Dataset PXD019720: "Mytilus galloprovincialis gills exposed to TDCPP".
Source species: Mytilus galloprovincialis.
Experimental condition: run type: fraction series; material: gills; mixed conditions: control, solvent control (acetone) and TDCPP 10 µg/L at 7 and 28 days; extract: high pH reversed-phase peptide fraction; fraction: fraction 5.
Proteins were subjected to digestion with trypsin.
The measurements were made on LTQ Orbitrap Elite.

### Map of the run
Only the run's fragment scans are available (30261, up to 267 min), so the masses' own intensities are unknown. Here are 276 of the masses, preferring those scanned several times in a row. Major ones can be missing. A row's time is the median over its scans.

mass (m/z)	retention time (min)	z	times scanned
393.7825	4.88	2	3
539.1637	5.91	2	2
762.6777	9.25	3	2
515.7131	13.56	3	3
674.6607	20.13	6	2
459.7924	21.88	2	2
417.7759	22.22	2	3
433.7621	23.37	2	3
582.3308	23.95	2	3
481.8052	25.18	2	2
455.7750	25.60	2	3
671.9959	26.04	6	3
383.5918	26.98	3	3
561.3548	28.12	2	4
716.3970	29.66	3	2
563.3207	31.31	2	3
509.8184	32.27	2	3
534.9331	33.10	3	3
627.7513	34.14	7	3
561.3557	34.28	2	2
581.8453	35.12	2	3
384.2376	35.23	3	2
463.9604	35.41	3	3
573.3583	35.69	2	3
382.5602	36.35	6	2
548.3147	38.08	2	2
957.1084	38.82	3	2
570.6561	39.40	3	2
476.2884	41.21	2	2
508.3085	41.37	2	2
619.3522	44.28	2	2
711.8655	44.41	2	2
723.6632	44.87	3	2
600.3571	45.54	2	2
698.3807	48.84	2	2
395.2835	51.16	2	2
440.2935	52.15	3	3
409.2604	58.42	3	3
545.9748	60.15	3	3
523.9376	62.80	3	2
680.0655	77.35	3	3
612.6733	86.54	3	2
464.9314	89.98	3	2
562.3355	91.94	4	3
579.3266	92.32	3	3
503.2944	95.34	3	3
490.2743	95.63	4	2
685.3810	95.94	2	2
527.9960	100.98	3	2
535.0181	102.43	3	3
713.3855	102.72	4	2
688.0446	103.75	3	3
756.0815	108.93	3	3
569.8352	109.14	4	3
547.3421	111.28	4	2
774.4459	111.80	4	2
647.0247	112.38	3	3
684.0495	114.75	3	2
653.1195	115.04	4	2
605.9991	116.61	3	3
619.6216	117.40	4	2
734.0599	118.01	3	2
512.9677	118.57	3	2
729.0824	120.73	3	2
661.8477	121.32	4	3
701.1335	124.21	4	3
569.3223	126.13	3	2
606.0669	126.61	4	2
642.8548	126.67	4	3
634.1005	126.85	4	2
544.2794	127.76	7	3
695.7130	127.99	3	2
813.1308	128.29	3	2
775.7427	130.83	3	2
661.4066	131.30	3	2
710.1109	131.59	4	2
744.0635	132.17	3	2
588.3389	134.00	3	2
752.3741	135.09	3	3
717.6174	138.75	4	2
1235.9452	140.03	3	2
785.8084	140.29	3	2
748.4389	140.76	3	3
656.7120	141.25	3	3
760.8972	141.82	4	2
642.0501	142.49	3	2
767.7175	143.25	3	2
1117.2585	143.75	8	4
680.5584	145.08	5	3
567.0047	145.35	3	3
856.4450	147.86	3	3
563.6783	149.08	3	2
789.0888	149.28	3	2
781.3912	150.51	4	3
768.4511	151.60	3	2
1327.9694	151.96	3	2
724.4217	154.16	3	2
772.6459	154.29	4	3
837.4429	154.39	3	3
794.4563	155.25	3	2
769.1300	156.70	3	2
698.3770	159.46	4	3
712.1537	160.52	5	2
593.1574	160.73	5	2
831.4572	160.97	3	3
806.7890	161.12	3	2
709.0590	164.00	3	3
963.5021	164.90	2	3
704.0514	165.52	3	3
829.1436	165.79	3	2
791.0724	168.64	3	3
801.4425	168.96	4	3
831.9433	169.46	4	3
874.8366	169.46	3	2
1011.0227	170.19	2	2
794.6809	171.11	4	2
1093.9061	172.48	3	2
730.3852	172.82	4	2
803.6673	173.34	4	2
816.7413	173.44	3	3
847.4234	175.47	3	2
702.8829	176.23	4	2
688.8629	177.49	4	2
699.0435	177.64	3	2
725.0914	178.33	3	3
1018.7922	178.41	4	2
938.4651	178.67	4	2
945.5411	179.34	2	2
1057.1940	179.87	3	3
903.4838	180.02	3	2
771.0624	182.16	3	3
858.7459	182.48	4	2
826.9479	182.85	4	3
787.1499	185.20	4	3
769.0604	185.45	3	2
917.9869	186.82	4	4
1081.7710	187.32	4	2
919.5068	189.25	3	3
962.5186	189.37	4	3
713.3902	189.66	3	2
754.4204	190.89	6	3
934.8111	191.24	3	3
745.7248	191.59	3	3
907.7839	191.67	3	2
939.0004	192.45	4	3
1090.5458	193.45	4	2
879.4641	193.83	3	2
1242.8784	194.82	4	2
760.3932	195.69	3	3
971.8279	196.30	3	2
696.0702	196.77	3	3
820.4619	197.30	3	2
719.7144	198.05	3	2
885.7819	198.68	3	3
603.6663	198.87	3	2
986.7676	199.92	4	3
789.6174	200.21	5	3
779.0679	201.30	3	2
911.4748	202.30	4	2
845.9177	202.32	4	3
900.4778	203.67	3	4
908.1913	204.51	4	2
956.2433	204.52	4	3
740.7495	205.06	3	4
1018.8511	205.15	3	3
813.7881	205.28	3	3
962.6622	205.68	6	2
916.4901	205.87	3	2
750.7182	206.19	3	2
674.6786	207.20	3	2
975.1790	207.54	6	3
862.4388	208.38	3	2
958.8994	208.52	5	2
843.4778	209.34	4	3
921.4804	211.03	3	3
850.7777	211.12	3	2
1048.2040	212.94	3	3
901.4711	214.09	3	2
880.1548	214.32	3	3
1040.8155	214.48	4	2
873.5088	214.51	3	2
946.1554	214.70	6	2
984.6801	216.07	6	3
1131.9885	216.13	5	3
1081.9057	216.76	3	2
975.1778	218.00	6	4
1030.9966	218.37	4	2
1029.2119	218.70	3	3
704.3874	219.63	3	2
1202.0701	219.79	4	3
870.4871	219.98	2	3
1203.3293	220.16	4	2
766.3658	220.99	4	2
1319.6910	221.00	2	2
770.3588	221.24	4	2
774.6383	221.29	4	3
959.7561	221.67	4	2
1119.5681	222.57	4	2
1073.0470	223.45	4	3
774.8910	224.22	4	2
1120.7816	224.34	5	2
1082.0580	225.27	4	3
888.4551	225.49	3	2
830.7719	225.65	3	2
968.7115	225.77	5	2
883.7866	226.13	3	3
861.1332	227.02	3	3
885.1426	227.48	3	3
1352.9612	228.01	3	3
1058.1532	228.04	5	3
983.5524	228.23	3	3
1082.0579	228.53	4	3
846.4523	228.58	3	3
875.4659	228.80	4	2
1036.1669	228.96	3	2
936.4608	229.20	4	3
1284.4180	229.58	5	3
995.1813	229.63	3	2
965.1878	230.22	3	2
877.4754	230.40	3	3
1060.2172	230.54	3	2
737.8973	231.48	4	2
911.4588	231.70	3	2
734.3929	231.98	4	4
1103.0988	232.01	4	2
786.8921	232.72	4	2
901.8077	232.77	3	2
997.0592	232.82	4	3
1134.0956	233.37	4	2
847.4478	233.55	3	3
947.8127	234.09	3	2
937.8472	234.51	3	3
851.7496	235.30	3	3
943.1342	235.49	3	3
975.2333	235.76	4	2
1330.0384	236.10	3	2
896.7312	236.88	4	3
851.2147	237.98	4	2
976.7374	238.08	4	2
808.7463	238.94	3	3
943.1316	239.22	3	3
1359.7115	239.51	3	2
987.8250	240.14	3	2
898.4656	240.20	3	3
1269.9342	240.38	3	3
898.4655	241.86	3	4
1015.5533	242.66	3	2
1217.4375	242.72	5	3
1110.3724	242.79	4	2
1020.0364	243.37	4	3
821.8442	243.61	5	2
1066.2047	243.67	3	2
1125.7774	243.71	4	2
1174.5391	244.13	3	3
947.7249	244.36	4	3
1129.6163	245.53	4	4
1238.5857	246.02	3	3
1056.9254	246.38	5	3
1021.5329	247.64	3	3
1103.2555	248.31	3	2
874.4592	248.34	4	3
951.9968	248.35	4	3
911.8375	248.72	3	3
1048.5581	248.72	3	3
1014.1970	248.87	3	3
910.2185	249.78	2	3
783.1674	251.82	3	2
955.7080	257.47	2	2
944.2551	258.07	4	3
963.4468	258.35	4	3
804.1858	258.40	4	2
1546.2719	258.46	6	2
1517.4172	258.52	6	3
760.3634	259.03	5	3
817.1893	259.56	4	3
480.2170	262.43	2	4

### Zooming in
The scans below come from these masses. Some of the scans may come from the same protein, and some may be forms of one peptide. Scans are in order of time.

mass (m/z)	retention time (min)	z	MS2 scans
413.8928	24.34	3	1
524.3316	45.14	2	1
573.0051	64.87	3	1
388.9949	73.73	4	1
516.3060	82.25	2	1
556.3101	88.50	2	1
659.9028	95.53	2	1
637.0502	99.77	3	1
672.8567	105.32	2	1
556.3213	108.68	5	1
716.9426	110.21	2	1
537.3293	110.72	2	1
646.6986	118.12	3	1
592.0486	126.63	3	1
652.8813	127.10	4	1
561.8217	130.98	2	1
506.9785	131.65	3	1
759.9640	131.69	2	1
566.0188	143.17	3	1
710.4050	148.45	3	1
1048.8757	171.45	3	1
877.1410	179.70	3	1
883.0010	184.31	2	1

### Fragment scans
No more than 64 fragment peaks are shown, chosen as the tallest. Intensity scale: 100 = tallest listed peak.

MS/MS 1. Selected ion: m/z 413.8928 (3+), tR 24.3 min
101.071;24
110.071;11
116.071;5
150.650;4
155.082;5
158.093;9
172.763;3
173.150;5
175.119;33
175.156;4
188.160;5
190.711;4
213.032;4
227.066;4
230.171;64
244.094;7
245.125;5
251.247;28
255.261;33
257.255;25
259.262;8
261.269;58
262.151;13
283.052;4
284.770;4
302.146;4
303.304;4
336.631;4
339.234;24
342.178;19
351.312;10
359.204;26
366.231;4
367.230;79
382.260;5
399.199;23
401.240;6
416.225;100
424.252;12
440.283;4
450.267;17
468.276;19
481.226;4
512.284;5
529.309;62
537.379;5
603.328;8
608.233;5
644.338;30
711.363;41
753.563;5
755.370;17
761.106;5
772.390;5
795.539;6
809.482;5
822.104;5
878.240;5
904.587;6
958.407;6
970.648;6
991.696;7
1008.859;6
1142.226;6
Peak annotations: 175.119 [y1], 262.151 [y2], 359.204 [y3], 416.225 [y4], 529.309 [y5], 644.338 [y6], 772.390 [y7], 367.230 [b1], 468.276 [b2], 711.363 [b4], 158.093 [y1-NH3], 245.125 [y2-NH3], 342.178 [y3-NH3], 399.199 [y4-NH3], 512.284 [y5-NH3], 755.370 [y7-NH3], 450.267 [b2-H2O], 339.234 [a1], 440.283 [a2], 155.082 [internal GP], 244.094 [internal QD], 101.071 [imm. Q], 110.071 [imm. H], 230.171 [tag ion]
Call: (+229.16)-HTQDLGPSR, probability 99%
Source protein: Fibronectin type-III domain-containing protein (MGAL_10B021011, A0A8B6GZ64)

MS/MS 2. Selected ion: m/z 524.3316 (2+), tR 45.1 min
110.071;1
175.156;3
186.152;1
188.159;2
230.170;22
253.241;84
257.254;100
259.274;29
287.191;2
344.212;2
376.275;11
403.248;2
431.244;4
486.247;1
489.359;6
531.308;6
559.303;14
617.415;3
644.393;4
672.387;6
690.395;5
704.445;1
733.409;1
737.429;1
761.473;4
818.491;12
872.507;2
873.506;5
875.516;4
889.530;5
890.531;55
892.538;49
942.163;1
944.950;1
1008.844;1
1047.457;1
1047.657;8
Peak annotations: 376.275 [y1], 489.359 [y2], 617.415 [y4], 704.445 [y5], 761.473 [y6], 287.191 [b1], 344.212 [b2], 431.244 [b3], 559.303 [b5], 672.387 [b6], 403.248 [a3], 531.308 [a5], 644.393 [a6], 1047.657 [precursor], 230.170 [tag ion]
Call: (+229.16)-GGSAGLK(+229.16), probability 90%
Source protein: Uncharacterized protein (AM593_00318, A0A3L5TX82)

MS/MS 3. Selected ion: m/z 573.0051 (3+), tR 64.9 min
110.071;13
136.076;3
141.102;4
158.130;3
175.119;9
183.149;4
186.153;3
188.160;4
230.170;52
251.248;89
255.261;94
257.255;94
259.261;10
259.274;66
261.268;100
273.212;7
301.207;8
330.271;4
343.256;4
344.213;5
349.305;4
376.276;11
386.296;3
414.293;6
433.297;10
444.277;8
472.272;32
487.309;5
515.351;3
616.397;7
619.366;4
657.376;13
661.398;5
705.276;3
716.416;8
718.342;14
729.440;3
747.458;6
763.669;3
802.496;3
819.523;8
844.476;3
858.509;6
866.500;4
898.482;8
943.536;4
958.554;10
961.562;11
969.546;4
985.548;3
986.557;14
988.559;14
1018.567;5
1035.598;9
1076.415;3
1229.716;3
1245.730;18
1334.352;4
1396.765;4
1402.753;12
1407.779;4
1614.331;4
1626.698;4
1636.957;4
Peak annotations: 175.119 [y1], 819.523 [y5], 1035.598 [y7], 1245.730 [y9], 344.213 [b2], 472.272 [b3], 898.482 [b7], 515.351 [y2-NH3], 616.397 [y3-NH3], 802.496 [y5-NH3], 1018.567 [y7-NH3], 444.277 [a3], 230.170 [tag ion]
Call: (+229.16)-GGQPITDSVTK(+229.16)R, probability 90%
Source protein: Vitellogenin domain-containing protein (MGAL_10B068583, A0A8B6DJL7)

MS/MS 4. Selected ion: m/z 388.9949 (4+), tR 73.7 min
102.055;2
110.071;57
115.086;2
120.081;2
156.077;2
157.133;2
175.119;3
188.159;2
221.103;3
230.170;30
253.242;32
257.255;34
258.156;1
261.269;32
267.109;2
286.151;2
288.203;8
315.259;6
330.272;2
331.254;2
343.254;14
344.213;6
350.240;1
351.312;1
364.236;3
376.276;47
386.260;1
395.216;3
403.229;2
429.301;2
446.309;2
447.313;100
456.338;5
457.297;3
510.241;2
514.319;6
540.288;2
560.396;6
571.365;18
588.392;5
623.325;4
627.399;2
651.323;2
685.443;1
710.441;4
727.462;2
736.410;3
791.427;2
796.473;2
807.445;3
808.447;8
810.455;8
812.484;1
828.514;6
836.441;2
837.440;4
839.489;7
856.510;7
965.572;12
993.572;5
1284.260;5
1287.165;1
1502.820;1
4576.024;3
Peak annotations: 376.276 [y1], 447.313 [y2], 560.396 [y3], 343.254 [b1], 456.338 [b2], 571.365 [b3], 727.462 [b4], 364.236 [b4^2+], 856.510 [b5], 993.572 [b6], 429.301 [y2-H2O], 965.572 [y6-NH3], 710.441 [b4-NH3], 839.489 [b5-NH3], 315.259 [a1], 828.514 [a5], 258.156 [internal RE-CO], 267.109 [internal EH], 286.151 [internal RE], 102.055 [imm. E], 110.071 [imm. H], 230.170 [tag ion]
Call: (+229.16)-LLDREHIAK(+229.16), probability 99%
Source protein: Uncharacterized protein (MGAL_10B068436, A0A8B6HIH3)

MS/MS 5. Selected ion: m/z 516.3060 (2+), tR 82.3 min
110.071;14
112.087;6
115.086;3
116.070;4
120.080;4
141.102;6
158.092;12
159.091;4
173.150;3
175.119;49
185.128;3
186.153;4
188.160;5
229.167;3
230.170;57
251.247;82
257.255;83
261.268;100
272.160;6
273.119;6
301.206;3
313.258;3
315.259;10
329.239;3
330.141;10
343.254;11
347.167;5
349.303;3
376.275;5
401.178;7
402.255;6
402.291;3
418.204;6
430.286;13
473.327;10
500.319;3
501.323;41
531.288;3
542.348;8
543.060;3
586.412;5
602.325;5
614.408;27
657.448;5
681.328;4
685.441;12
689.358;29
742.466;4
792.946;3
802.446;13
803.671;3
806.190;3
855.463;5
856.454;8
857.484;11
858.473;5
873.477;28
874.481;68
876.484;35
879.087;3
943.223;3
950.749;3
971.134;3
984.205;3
Peak annotations: 175.119 [y1], 347.167 [y3], 418.204 [y4], 531.288 [y5], 602.325 [y6], 689.358 [y7], 343.254 [b1], 430.286 [b2], 501.323 [b3], 614.408 [b4], 685.441 [b5], 742.466 [b6], 158.092 [y1-NH3], 273.119 [y2-NH3], 330.141 [y3-NH3], 401.178 [y4-NH3], 315.259 [a1], 402.291 [a2], 473.327 [a3], 586.412 [a4], 657.448 [a5], 272.160 [internal SAI], 112.087 [imm. R-NH3], 230.170 [tag ion]
Call: (+229.16)-LSAIAGDR, probability 99%
Source protein: Mitochondria-eating protein (MGAL_10B062570, A0A8B6BF25)

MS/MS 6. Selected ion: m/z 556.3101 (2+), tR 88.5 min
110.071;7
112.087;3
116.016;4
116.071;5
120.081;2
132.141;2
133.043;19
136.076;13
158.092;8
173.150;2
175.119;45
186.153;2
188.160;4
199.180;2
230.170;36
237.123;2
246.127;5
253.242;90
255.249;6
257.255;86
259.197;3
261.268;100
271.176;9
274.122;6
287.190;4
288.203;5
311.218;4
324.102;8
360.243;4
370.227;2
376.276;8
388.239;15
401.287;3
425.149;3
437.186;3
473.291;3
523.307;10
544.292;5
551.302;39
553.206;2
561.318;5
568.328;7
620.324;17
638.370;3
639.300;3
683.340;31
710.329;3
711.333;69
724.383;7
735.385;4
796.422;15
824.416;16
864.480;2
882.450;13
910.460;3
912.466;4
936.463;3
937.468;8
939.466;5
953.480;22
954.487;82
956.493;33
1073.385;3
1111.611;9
Peak annotations: 175.119 [y1], 288.203 [y2], 401.287 [y3], 561.318 [y4], 724.383 [y5], 287.190 [b1], 388.239 [b2], 551.302 [b3], 711.333 [b4], 824.416 [b5], 158.092 [y1-NH3], 271.176 [y2-NH3], 544.292 [y4-NH3], 370.227 [b2-H2O], 259.197 [a1], 360.243 [a2], 523.307 [a3], 683.340 [a4], 796.422 [a5], 1111.611 [precursor], 425.149 [internal TYC(+57.02)], 437.186 [internal YC(+57.02)I], 112.087 [imm. R-NH3], 133.043 [imm. C(cam)], 136.076 [imm. Y], 230.170 [tag ion]
Call: (+229.16)-GTYC(+57.02)ILR, probability 99%
Source protein: Apextrin C-terminal domain-containing protein (MGAL_10B026679, A0A8B6EPD9)

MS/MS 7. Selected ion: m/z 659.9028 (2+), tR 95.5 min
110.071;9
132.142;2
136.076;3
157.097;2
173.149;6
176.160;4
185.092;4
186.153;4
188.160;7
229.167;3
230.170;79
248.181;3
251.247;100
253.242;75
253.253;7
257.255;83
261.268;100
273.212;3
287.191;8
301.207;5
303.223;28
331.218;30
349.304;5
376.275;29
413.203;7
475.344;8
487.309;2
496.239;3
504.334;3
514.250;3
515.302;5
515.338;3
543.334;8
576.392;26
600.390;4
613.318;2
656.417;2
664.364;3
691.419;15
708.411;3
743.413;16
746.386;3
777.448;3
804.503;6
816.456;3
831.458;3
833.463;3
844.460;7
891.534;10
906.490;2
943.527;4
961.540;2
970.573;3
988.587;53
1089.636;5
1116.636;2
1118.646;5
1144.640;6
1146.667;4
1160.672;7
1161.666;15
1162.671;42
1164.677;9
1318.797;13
Peak annotations: 376.275 [y1], 475.344 [y2], 576.392 [y3], 691.419 [y4], 804.503 [y5], 891.534 [y6], 988.587 [y7], 331.218 [b1], 515.302 [b3], 743.413 [b5], 844.460 [b6], 943.527 [b7], 970.573 [y7-H2O], 303.223 [a1], 487.309 [a3], 1318.797 [precursor], 413.203 [internal PSLD], 514.250 [internal PSLDT], 613.318 [internal PSLDTV], 230.170 [tag ion]
Call: (+229.16)-TPSLDTVK(+229.16), probability 99%
Source protein: Cilia- and flagella-associated protein 206 (MGAL_10B006720, A0A8B6GA24)

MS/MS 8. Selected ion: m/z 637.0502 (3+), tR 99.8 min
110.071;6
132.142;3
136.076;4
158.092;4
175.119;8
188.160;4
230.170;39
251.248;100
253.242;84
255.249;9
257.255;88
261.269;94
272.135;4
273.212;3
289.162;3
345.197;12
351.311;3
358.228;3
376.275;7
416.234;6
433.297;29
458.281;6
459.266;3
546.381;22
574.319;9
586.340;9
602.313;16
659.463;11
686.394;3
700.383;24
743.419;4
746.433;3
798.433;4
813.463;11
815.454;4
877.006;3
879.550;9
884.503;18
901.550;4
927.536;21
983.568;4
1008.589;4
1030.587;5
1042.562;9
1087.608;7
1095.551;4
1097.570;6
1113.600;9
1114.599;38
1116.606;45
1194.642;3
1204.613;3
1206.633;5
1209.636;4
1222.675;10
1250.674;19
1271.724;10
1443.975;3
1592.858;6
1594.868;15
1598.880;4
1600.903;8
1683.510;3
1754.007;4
Peak annotations: 376.275 [y1], 433.297 [y2], 546.381 [y3], 659.463 [y4], 879.550 [y6], 1008.589 [y7], 1194.642 [y9], 358.228 [b1], 901.550 [b4], 1030.587 [b5], 1087.608 [b6], 1250.674 [b7], 1222.675 [a7], 136.076 [imm. Y], 230.170 [tag ion]
Call: (+229.16)-QK(+229.16)ADEGYLIGK(+229.16), probability 90%
Source protein: Pyruvate carboxylase (MGAL_10B012216, A0A8B6G4A3)

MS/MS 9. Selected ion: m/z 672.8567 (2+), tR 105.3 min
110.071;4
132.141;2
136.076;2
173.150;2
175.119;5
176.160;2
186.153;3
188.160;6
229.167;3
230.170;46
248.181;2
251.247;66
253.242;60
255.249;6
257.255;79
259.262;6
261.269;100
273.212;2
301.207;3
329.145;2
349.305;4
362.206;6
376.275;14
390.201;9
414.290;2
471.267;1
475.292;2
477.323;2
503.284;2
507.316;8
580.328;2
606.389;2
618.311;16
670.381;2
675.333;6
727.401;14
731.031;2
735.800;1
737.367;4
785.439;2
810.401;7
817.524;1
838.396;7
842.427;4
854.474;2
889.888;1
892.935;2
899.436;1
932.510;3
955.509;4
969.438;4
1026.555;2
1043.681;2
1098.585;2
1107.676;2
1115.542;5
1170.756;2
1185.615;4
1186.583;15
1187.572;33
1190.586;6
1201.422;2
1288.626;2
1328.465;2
Peak annotations: 376.275 [y1], 507.316 [y2], 670.381 [y3], 727.401 [y4], 842.427 [y5], 955.509 [y6], 390.201 [b1], 503.284 [b2], 618.311 [b3], 675.333 [b4], 838.396 [b5], 969.438 [b6], 362.206 [a1], 475.292 [a2], 810.401 [a5], 136.076 [imm. Y], 230.170 [tag ion]
Call: (+229.16)-C(+57.02)LDGYMK(+229.16), probability 99%
Source protein: Fibronectin type-III domain-containing protein (MGAL_10B021011, A0A8B6GZ64)

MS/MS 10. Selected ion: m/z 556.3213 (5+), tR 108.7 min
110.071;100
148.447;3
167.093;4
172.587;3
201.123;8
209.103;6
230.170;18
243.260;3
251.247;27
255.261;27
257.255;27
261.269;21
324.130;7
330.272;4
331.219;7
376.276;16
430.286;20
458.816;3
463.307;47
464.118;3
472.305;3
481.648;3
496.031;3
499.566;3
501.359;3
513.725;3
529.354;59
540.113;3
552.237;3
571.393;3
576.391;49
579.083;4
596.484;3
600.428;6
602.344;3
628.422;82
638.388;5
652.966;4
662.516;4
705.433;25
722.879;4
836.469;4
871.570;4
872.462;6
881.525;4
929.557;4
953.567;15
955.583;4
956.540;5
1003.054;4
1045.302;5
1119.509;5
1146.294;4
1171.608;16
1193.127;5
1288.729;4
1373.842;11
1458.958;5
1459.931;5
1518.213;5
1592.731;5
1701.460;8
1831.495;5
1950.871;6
Peak annotations: 376.276 [y1], 463.307 [y2], 576.391 [y3], 705.433 [y4], 956.540 [y7], 331.219 [b1], 430.286 [b2], 529.354 [b3], 628.422 [b4], 501.359 [a3], 600.428 [a4], 201.123 [internal LS], 209.103 [internal HA], 324.130 [internal HAD], 472.305 [internal GK(+229.16)G], 110.071 [imm. H], 230.170 [tag ion]
Call: (+229.16)-TVVVHADIDDLGK(+229.16)GGHELSK(+229.16), probability 90%
Source protein: superoxide dismutase (MGAL_10B067307, A0A8B6HN15)

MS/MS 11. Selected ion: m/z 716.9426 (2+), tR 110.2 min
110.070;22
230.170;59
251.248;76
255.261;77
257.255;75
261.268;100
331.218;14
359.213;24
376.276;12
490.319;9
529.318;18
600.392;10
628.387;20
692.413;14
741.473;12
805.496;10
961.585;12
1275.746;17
Peak annotations: 376.276 [y1], 490.319 [y2], 692.413 [y4], 805.496 [y5], 961.585 [y7], 359.213 [b1], 529.318 [b3], 628.387 [b4], 741.473 [b5], 331.218 [a1], 600.392 [a4], 230.170 [tag ion]
Call: (+229.16)-EIGVLTTNK(+229.16), probability 99%
Source protein: Abl interactor (MGAL_10B054281, A0A8B6D7N6)

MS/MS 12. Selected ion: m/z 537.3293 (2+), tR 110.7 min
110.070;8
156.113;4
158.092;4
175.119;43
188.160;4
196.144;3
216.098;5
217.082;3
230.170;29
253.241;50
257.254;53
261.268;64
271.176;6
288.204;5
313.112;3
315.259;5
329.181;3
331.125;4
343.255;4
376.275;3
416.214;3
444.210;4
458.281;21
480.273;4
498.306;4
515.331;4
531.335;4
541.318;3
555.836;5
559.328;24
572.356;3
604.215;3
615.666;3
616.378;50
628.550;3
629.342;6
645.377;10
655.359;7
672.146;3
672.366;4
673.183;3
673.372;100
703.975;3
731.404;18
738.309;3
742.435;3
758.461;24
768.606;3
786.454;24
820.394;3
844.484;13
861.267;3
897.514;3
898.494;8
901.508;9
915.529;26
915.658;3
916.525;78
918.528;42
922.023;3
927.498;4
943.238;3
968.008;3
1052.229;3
Peak annotations: 175.119 [y1], 288.204 [y2], 515.331 [y4], 616.378 [y5], 731.404 [y6], 343.255 [b1], 458.281 [b2], 559.328 [b3], 673.372 [b4], 786.454 [b5], 158.092 [y1-NH3], 271.176 [y2-NH3], 498.306 [y4-NH3], 541.318 [b3-H2O], 655.359 [b4-H2O], 315.259 [a1], 531.335 [a3], 645.377 [a4], 758.461 [a5], 313.112 [internal DTN-H2O], 329.181 [internal TNI], 331.125 [internal DTN], 444.210 [internal DTNI], 230.170 [tag ion]
Call: (+229.16)-IDTNILR, probability 98%
Source protein: Mitochondria-eating protein (MGAL_10B062570, A0A8B6BF25)

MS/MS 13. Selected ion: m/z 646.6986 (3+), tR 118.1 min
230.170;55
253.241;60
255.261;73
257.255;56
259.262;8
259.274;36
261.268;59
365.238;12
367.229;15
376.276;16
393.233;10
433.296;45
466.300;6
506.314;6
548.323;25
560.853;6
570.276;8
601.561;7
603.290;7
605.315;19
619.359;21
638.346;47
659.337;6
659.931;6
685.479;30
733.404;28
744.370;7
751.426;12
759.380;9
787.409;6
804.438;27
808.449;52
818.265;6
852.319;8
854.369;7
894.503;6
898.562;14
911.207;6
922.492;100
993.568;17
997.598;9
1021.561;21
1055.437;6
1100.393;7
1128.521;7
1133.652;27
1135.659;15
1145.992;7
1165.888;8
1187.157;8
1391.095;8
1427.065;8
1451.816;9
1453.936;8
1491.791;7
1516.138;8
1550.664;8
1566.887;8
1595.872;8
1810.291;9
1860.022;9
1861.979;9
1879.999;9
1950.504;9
Peak annotations: 376.276 [y1], 433.296 [y2], 548.323 [y3], 619.359 [y4], 733.404 [y5], 804.438 [y6], 367.229 [b1], 466.300 [b2], 638.346 [b4], 751.426 [b5], 808.449 [b6], 922.492 [b7], 1021.561 [b8], 787.409 [y6-NH3], 894.503 [a7], 993.568 [a8], 230.170 [tag ion]
Call: (+229.16)-HVGDLGNVLANADGK(+229.16), probability 99%
Source protein: superoxide dismutase (MGAL_10B067307, A0A8B6HN15)

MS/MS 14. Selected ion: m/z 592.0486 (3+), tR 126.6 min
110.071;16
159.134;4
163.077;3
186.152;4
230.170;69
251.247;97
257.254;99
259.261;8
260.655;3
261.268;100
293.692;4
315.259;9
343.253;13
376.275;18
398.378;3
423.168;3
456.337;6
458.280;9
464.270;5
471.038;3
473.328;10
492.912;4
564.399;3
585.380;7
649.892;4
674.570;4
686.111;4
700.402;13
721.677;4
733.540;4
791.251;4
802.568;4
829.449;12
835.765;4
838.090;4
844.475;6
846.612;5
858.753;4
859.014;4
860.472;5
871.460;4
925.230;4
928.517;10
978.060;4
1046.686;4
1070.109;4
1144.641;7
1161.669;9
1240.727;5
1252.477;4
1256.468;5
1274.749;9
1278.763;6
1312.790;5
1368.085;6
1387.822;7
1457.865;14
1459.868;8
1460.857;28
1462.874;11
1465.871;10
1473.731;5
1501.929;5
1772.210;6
Peak annotations: 376.275 [y1], 846.612 [y3], 343.253 [b1], 456.337 [b2], 585.380 [b3], 700.402 [b4], 829.449 [b5], 928.517 [b6], 315.259 [a1], 230.170 [tag ion]
Call: (+229.16)-ILEDEVLK(+229.16)K(+229.16), probability 90%
Source protein: Vitellogenin domain-containing protein (MGAL_10B068583, A0A8B6DJL7)

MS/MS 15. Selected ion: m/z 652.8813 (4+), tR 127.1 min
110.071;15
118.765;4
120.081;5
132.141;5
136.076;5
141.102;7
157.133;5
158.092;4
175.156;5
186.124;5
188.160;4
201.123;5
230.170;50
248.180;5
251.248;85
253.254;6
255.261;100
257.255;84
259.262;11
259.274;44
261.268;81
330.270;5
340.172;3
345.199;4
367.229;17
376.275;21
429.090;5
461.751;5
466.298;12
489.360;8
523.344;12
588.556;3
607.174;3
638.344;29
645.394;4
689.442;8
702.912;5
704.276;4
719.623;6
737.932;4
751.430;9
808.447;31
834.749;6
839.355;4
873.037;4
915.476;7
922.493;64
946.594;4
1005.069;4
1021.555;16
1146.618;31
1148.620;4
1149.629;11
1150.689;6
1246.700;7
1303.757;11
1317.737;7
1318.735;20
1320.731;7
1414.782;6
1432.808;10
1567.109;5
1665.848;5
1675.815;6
Against scan 13, the neutral mass is about 670.42 Da heavier. Recurring here: that scan's b1, b2, b4, b5, b6, b7, b8 and y1.
Peak annotations: 376.275 [y1], 489.360 [y2], 689.442 [y4], 645.394 [y8^2+], 737.932 [y10^2+], 367.229 [b1], 466.298 [b2], 638.344 [b4], 751.430 [b5], 808.447 [b6], 922.493 [b7], 461.751 [b7^2+], 1021.555 [b8], 110.071 [imm. H], 230.170 [tag ion]
Call: (+229.16)-HVGDLGNVLANADGK(+229.16)AEIK(+229.16), probability 99%
Source protein: superoxide dismutase (MGAL_10B067307, A0A8B6HN15)

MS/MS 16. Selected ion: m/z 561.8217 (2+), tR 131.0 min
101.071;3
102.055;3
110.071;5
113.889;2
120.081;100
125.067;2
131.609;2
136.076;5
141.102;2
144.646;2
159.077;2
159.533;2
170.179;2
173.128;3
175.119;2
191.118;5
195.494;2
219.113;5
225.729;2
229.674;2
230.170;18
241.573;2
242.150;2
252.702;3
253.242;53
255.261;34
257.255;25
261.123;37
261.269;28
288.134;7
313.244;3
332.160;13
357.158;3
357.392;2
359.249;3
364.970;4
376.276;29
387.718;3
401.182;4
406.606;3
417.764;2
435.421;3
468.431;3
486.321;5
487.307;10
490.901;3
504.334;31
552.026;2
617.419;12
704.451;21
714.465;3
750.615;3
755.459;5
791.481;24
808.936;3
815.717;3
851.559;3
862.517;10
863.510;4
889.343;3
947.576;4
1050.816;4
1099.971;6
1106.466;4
Peak annotations: 376.276 [y1], 504.334 [y2], 617.419 [y3], 704.451 [y4], 791.481 [y5], 862.517 [y6], 261.123 [b2], 332.160 [b3], 359.249 [y1-NH3], 486.321 [y2-H2O], 487.307 [y2-NH3], 401.182 [b4-H2O], 159.077 [internal AS], 191.118 [internal FA-CO], 219.113 [internal FA], 242.150 [internal IQ], 101.071 [imm. Q], 120.081 [imm. F], 230.170 [tag ion]
Call: (+42.01)-AFASSIQK(+229.16), probability 99%
Source protein: B box-type domain-containing protein (MGAL_10B057116, A0A8B6CRB6)

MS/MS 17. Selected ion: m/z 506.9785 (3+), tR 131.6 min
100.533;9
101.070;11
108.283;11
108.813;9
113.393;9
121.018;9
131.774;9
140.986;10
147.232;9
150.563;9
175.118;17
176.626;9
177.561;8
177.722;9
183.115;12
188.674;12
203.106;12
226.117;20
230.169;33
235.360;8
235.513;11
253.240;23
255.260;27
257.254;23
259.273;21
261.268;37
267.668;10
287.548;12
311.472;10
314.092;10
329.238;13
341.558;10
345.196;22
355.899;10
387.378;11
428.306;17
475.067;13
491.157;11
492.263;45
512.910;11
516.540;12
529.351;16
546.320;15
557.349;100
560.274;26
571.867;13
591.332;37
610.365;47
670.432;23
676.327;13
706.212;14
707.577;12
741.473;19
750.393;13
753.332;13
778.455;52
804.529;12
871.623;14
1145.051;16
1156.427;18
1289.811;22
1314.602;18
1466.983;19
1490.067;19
Peak annotations: 175.118 [y1], 610.365 [y5], 778.455 [y7], 329.238 [b1], 428.306 [b2], 557.349 [b3], 670.432 [b4], 741.473 [b5], 529.351 [a3], 101.070 [imm. Q], 230.169 [tag ion]
Call: (+229.16)-VVEIAPAPQLPR, probability 99%
Source protein: Pyruvate carboxylase (MGAL_10B012216, A0A8B6G4A3)

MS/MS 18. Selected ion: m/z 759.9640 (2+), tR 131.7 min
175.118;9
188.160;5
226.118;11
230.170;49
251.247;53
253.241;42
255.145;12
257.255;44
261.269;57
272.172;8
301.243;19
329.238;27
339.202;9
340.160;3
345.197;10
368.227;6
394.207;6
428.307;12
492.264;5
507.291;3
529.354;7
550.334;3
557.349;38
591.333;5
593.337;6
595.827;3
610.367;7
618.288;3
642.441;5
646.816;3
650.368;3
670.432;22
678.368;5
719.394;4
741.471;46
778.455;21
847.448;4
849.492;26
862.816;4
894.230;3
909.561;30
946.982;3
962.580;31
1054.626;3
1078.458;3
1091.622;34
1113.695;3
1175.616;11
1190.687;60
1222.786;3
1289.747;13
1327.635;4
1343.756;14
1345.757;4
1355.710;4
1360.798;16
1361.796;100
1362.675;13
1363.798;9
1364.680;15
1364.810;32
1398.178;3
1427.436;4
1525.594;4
The same neutral mass as scan 17, in a different charge state and at about the same time. Recurring here: scan 17's b1, b2, b3, b4, b5, y1, y5 and y7.
Peak annotations: 175.118 [y1], 272.172 [y2], 610.367 [y5], 778.455 [y7], 849.492 [y8], 962.580 [y9], 1091.622 [y10], 1190.687 [y11], 329.238 [b1], 428.307 [b2], 557.349 [b3], 670.432 [b4], 741.471 [b5], 909.561 [b7], 255.145 [y2-NH3], 368.227 [y3-NH3], 593.337 [y5-NH3], 301.243 [a1], 529.354 [a3], 642.441 [a4], 226.118 [internal PQ], 339.202 [internal PQL], 394.207 [internal PAPQ], 507.291 [internal PAPQL], 230.170 [tag ion]
Call: (+229.16)-VVEIAPAPQLPR, probability 99%
Source protein: Pyruvate carboxylase (MGAL_10B012216, A0A8B6G4A3)

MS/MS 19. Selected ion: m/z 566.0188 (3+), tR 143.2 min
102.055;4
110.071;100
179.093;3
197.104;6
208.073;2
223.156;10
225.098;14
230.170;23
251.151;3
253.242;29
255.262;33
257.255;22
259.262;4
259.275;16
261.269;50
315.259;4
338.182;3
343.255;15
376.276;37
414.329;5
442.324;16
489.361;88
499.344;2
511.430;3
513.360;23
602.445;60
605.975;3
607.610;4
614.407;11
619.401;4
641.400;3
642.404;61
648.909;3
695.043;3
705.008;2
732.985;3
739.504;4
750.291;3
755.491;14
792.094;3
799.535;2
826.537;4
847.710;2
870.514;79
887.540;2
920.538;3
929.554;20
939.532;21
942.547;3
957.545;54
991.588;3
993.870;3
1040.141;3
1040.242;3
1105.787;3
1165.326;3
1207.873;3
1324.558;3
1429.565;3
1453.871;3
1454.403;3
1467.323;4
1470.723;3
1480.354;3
Peak annotations: 376.276 [y1], 489.361 [y2], 602.445 [y3], 739.504 [y4], 826.537 [y5], 343.255 [b1], 442.324 [b2], 513.360 [b3], 642.404 [b4], 755.491 [b5], 870.514 [b6], 957.545 [b7], 939.532 [b7-H2O], 315.259 [a1], 414.329 [a2], 614.407 [a4], 929.554 [a7], 197.104 [internal SH-CO], 223.156 [internal HI-CO], 225.098 [internal SH], 251.151 [internal HI], 338.182 [internal SHI], 102.055 [imm. E], 110.071 [imm. H], 230.170 [tag ion]
Call: (+229.16)-LVAELDSHILK(+229.16), probability 99%
Source protein: Mitochondria-eating protein (MGAL_10B062570, A0A8B6BF25)

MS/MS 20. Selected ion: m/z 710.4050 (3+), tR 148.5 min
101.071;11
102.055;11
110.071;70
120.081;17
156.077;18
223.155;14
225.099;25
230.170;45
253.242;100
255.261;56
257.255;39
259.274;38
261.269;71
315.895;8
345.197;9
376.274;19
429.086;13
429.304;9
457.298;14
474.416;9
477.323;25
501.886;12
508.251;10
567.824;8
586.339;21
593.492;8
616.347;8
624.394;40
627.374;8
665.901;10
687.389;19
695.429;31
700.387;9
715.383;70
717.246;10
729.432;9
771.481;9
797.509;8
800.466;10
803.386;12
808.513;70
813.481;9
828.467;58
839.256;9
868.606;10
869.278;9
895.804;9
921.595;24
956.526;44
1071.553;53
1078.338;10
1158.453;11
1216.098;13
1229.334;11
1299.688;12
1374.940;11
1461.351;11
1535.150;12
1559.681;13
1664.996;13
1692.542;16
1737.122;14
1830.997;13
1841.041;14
Peak annotations: none
Call: none found

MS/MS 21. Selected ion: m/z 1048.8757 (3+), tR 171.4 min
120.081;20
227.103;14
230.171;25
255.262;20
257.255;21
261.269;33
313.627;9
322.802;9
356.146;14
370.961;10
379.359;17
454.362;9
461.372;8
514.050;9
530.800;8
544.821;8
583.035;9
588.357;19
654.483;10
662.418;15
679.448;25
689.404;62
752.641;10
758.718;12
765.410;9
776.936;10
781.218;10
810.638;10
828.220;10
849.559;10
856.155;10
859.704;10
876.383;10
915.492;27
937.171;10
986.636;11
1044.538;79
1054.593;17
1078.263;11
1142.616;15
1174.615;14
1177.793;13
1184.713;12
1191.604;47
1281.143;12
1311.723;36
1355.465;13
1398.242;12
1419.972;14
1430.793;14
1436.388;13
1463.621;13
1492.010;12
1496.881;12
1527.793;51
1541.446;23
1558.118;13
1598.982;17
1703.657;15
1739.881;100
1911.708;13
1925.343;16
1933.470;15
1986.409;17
Peak annotations: 679.448 [y3], 1054.593 [y6], 1311.723 [y9], 1527.793 [y11], 1739.881 [y13], 588.357 [b4], 689.404 [b5], 915.492 [b7], 1044.538 [b8], 1191.604 [b9], 662.418 [y3-NH3], 227.103 [internal PE], 356.146 [internal PEE], 120.081 [imm. F], 230.171 [tag ion]
Call: (+229.16)-LSGTTPEEFITPDSEGLSPYDK(+229.16)FR, probability 90%
Source protein: a variant or close relative of Uncharacterized protein (MGAL_10B068436, A0A8B6HIH3)

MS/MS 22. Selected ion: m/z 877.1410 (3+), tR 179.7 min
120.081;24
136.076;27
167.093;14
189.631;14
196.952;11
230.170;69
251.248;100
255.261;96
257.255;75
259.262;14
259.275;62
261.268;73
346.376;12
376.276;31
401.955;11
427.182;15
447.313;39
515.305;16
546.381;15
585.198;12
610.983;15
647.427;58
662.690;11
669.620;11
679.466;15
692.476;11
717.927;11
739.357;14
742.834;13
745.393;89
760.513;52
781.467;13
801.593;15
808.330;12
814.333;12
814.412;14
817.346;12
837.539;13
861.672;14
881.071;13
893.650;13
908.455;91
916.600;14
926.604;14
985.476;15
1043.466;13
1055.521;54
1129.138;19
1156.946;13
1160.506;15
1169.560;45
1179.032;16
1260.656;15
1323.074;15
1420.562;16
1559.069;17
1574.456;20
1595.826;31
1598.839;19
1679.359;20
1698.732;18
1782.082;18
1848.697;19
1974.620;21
Peak annotations: 376.276 [y1], 447.313 [y2], 546.381 [y3], 647.427 [y4], 760.513 [y5], 916.600 [y7], 515.305 [b3], 745.393 [b5], 908.455 [b6], 1055.521 [b7], 1169.560 [b8], 120.081 [imm. F], 136.076 [imm. Y], 230.170 [tag ion]
Call: (+229.16)-AVDTEYFNIDTNTGVITVAK(+229.16), probability 99%
Source protein: Uncharacterized protein (MGAL_10B068436, A0A8B6HIH3)

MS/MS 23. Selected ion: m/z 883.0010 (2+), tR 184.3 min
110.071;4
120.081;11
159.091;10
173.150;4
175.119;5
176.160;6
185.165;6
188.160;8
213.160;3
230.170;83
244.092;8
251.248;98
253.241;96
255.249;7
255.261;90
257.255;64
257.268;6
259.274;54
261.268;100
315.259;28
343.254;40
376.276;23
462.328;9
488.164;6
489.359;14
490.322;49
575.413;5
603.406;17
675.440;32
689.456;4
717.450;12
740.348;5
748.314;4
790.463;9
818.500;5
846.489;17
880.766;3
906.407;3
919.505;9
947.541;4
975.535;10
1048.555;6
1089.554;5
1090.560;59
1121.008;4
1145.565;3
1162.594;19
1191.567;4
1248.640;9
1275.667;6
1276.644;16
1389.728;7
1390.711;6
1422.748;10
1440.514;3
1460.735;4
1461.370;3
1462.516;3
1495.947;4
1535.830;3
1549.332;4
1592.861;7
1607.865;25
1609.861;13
Peak annotations: 376.276 [y1], 489.359 [y2], 675.440 [y3], 790.463 [y4], 919.505 [y5], 1048.555 [y6], 1162.594 [y7], 1275.667 [y8], 1422.748 [y9], 343.254 [b1], 490.322 [b2], 603.406 [b3], 717.450 [b4], 846.489 [b5], 975.535 [b6], 1090.560 [b7], 1276.644 [b8], 1389.728 [b9], 1145.565 [y7-NH3], 315.259 [a1], 462.328 [a2], 575.413 [a3], 689.456 [a4], 818.500 [a5], 947.541 [a6], 1248.640 [a8], 488.164 [internal NEED], 120.081 [imm. F], 159.091 [imm. W], 230.170 [tag ion]
Call: (+229.16)-LFINEEDWIK(+229.16), probability 99%
Source protein: Uncharacterized protein (MGAL_10B034925, A0A8B6FB62)

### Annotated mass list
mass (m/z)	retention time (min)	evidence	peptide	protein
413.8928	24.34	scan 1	(+229.16)-HTQDLGPSR	Fibronectin type-III domain-containing protein (A0A8B6GZ64)
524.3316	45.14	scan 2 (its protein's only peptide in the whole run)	(+229.16)-GGSAGLK(+229.16)	Uncharacterized protein (A0A3L5TX82) (rests on one peptide)
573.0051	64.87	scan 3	(+229.16)-GGQPITDSVTK(+229.16)R	Vitellogenin domain-containing protein (A0A8B6DJL7)
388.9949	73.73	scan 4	(+229.16)-LLDREHIAK(+229.16)	Uncharacterized protein (A0A8B6HIH3)
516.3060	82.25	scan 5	(+229.16)-LSAIAGDR	Mitochondria-eating protein (A0A8B6BF25)
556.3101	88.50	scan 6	(+229.16)-GTYC(+57.02)ILR	Apextrin C-terminal domain-containing protein (A0A8B6EPD9)
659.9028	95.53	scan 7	(+229.16)-TPSLDTVK(+229.16)	Cilia- and flagella-associated protein 206 (A0A8B6GA24)
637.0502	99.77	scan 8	(+229.16)-QK(+229.16)ADEGYLIGK(+229.16)	Pyruvate carboxylase (A0A8B6G4A3)
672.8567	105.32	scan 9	(+229.16)-C(+57.02)LDGYMK(+229.16)	Fibronectin type-III domain-containing protein (A0A8B6GZ64)
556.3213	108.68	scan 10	(+229.16)-TVVVHADIDDLGK(+229.16)GGHELSK(+229.16)	superoxide dismutase (A0A8B6HN15)
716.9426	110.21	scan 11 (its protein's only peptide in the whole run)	(+229.16)-EIGVLTTNK(+229.16)	Abl interactor (A0A8B6D7N6) (rests on one peptide)
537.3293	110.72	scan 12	(+229.16)-IDTNILR	Mitochondria-eating protein (A0A8B6BF25)
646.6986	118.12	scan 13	(+229.16)-HVGDLGNVLANADGK(+229.16)	superoxide dismutase (A0A8B6HN15)
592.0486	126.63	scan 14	(+229.16)-ILEDEVLK(+229.16)K(+229.16)	Vitellogenin domain-containing protein (A0A8B6DJL7)
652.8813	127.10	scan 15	(+229.16)-HVGDLGNVLANADGK(+229.16)AEIK(+229.16)	superoxide dismutase (A0A8B6HN15)
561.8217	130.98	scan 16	(+42.01)-AFASSIQK(+229.16)	B box-type domain-containing protein (A0A8B6CRB6)
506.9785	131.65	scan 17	(+229.16)-VVEIAPAPQLPR	Pyruvate carboxylase (A0A8B6G4A3)
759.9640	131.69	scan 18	(+229.16)-VVEIAPAPQLPR	Pyruvate carboxylase (A0A8B6G4A3)
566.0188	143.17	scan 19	(+229.16)-LVAELDSHILK(+229.16)	Mitochondria-eating protein (A0A8B6BF25)
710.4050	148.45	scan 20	not assigned	-
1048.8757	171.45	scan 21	(+229.16)-LSGTTPEEFITPDSEGLSPYDK(+229.16)FR	a variant or close relative of Uncharacterized protein (A0A8B6HIH3)
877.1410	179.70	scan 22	(+229.16)-AVDTEYFNIDTNTGVITVAK(+229.16)	Uncharacterized protein (A0A8B6HIH3)
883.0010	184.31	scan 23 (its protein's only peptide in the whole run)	(+229.16)-LFINEEDWIK(+229.16)	Uncharacterized protein (A0A8B6FB62) (rests on one peptide)

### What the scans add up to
- Scans 1 and 9: 2 peptides of Fibronectin type-III domain-containing protein (MGAL_10B021011, A0A8B6GZ64). These scans cover residues 111-117 and 328-336 of its 375 residues.
- Scans 3 and 14: 2 peptides of Vitellogenin domain-containing protein (MGAL_10B068583, A0A8B6DJL7). These scans cover residues 155-166 and 484-492 of its 2009 residues.
- Scans 4, 21 and 22: 3 peptides of Uncharacterized protein (MGAL_10B068436, A0A8B6HIH3) or of its close relatives.
- Scans 5, 12 and 19: 3 peptides of Mitochondria-eating protein (MGAL_10B062570, A0A8B6BF25). These scans cover residues 341-348, 415-425 and 527-533 of its 571 residues.
- Scans 8, 17 and 18: 2 peptides of Pyruvate carboxylase (MGAL_10B012216, A0A8B6G4A3). These scans cover residues 93-103 and 289-300 of its 435 residues.
- Scans 10, 13 and 15: 3 peptides of superoxide dismutase (MGAL_10B067307, A0A8B6HN15). These scans cover residues 105-123 and 141-160 of its 179 residues.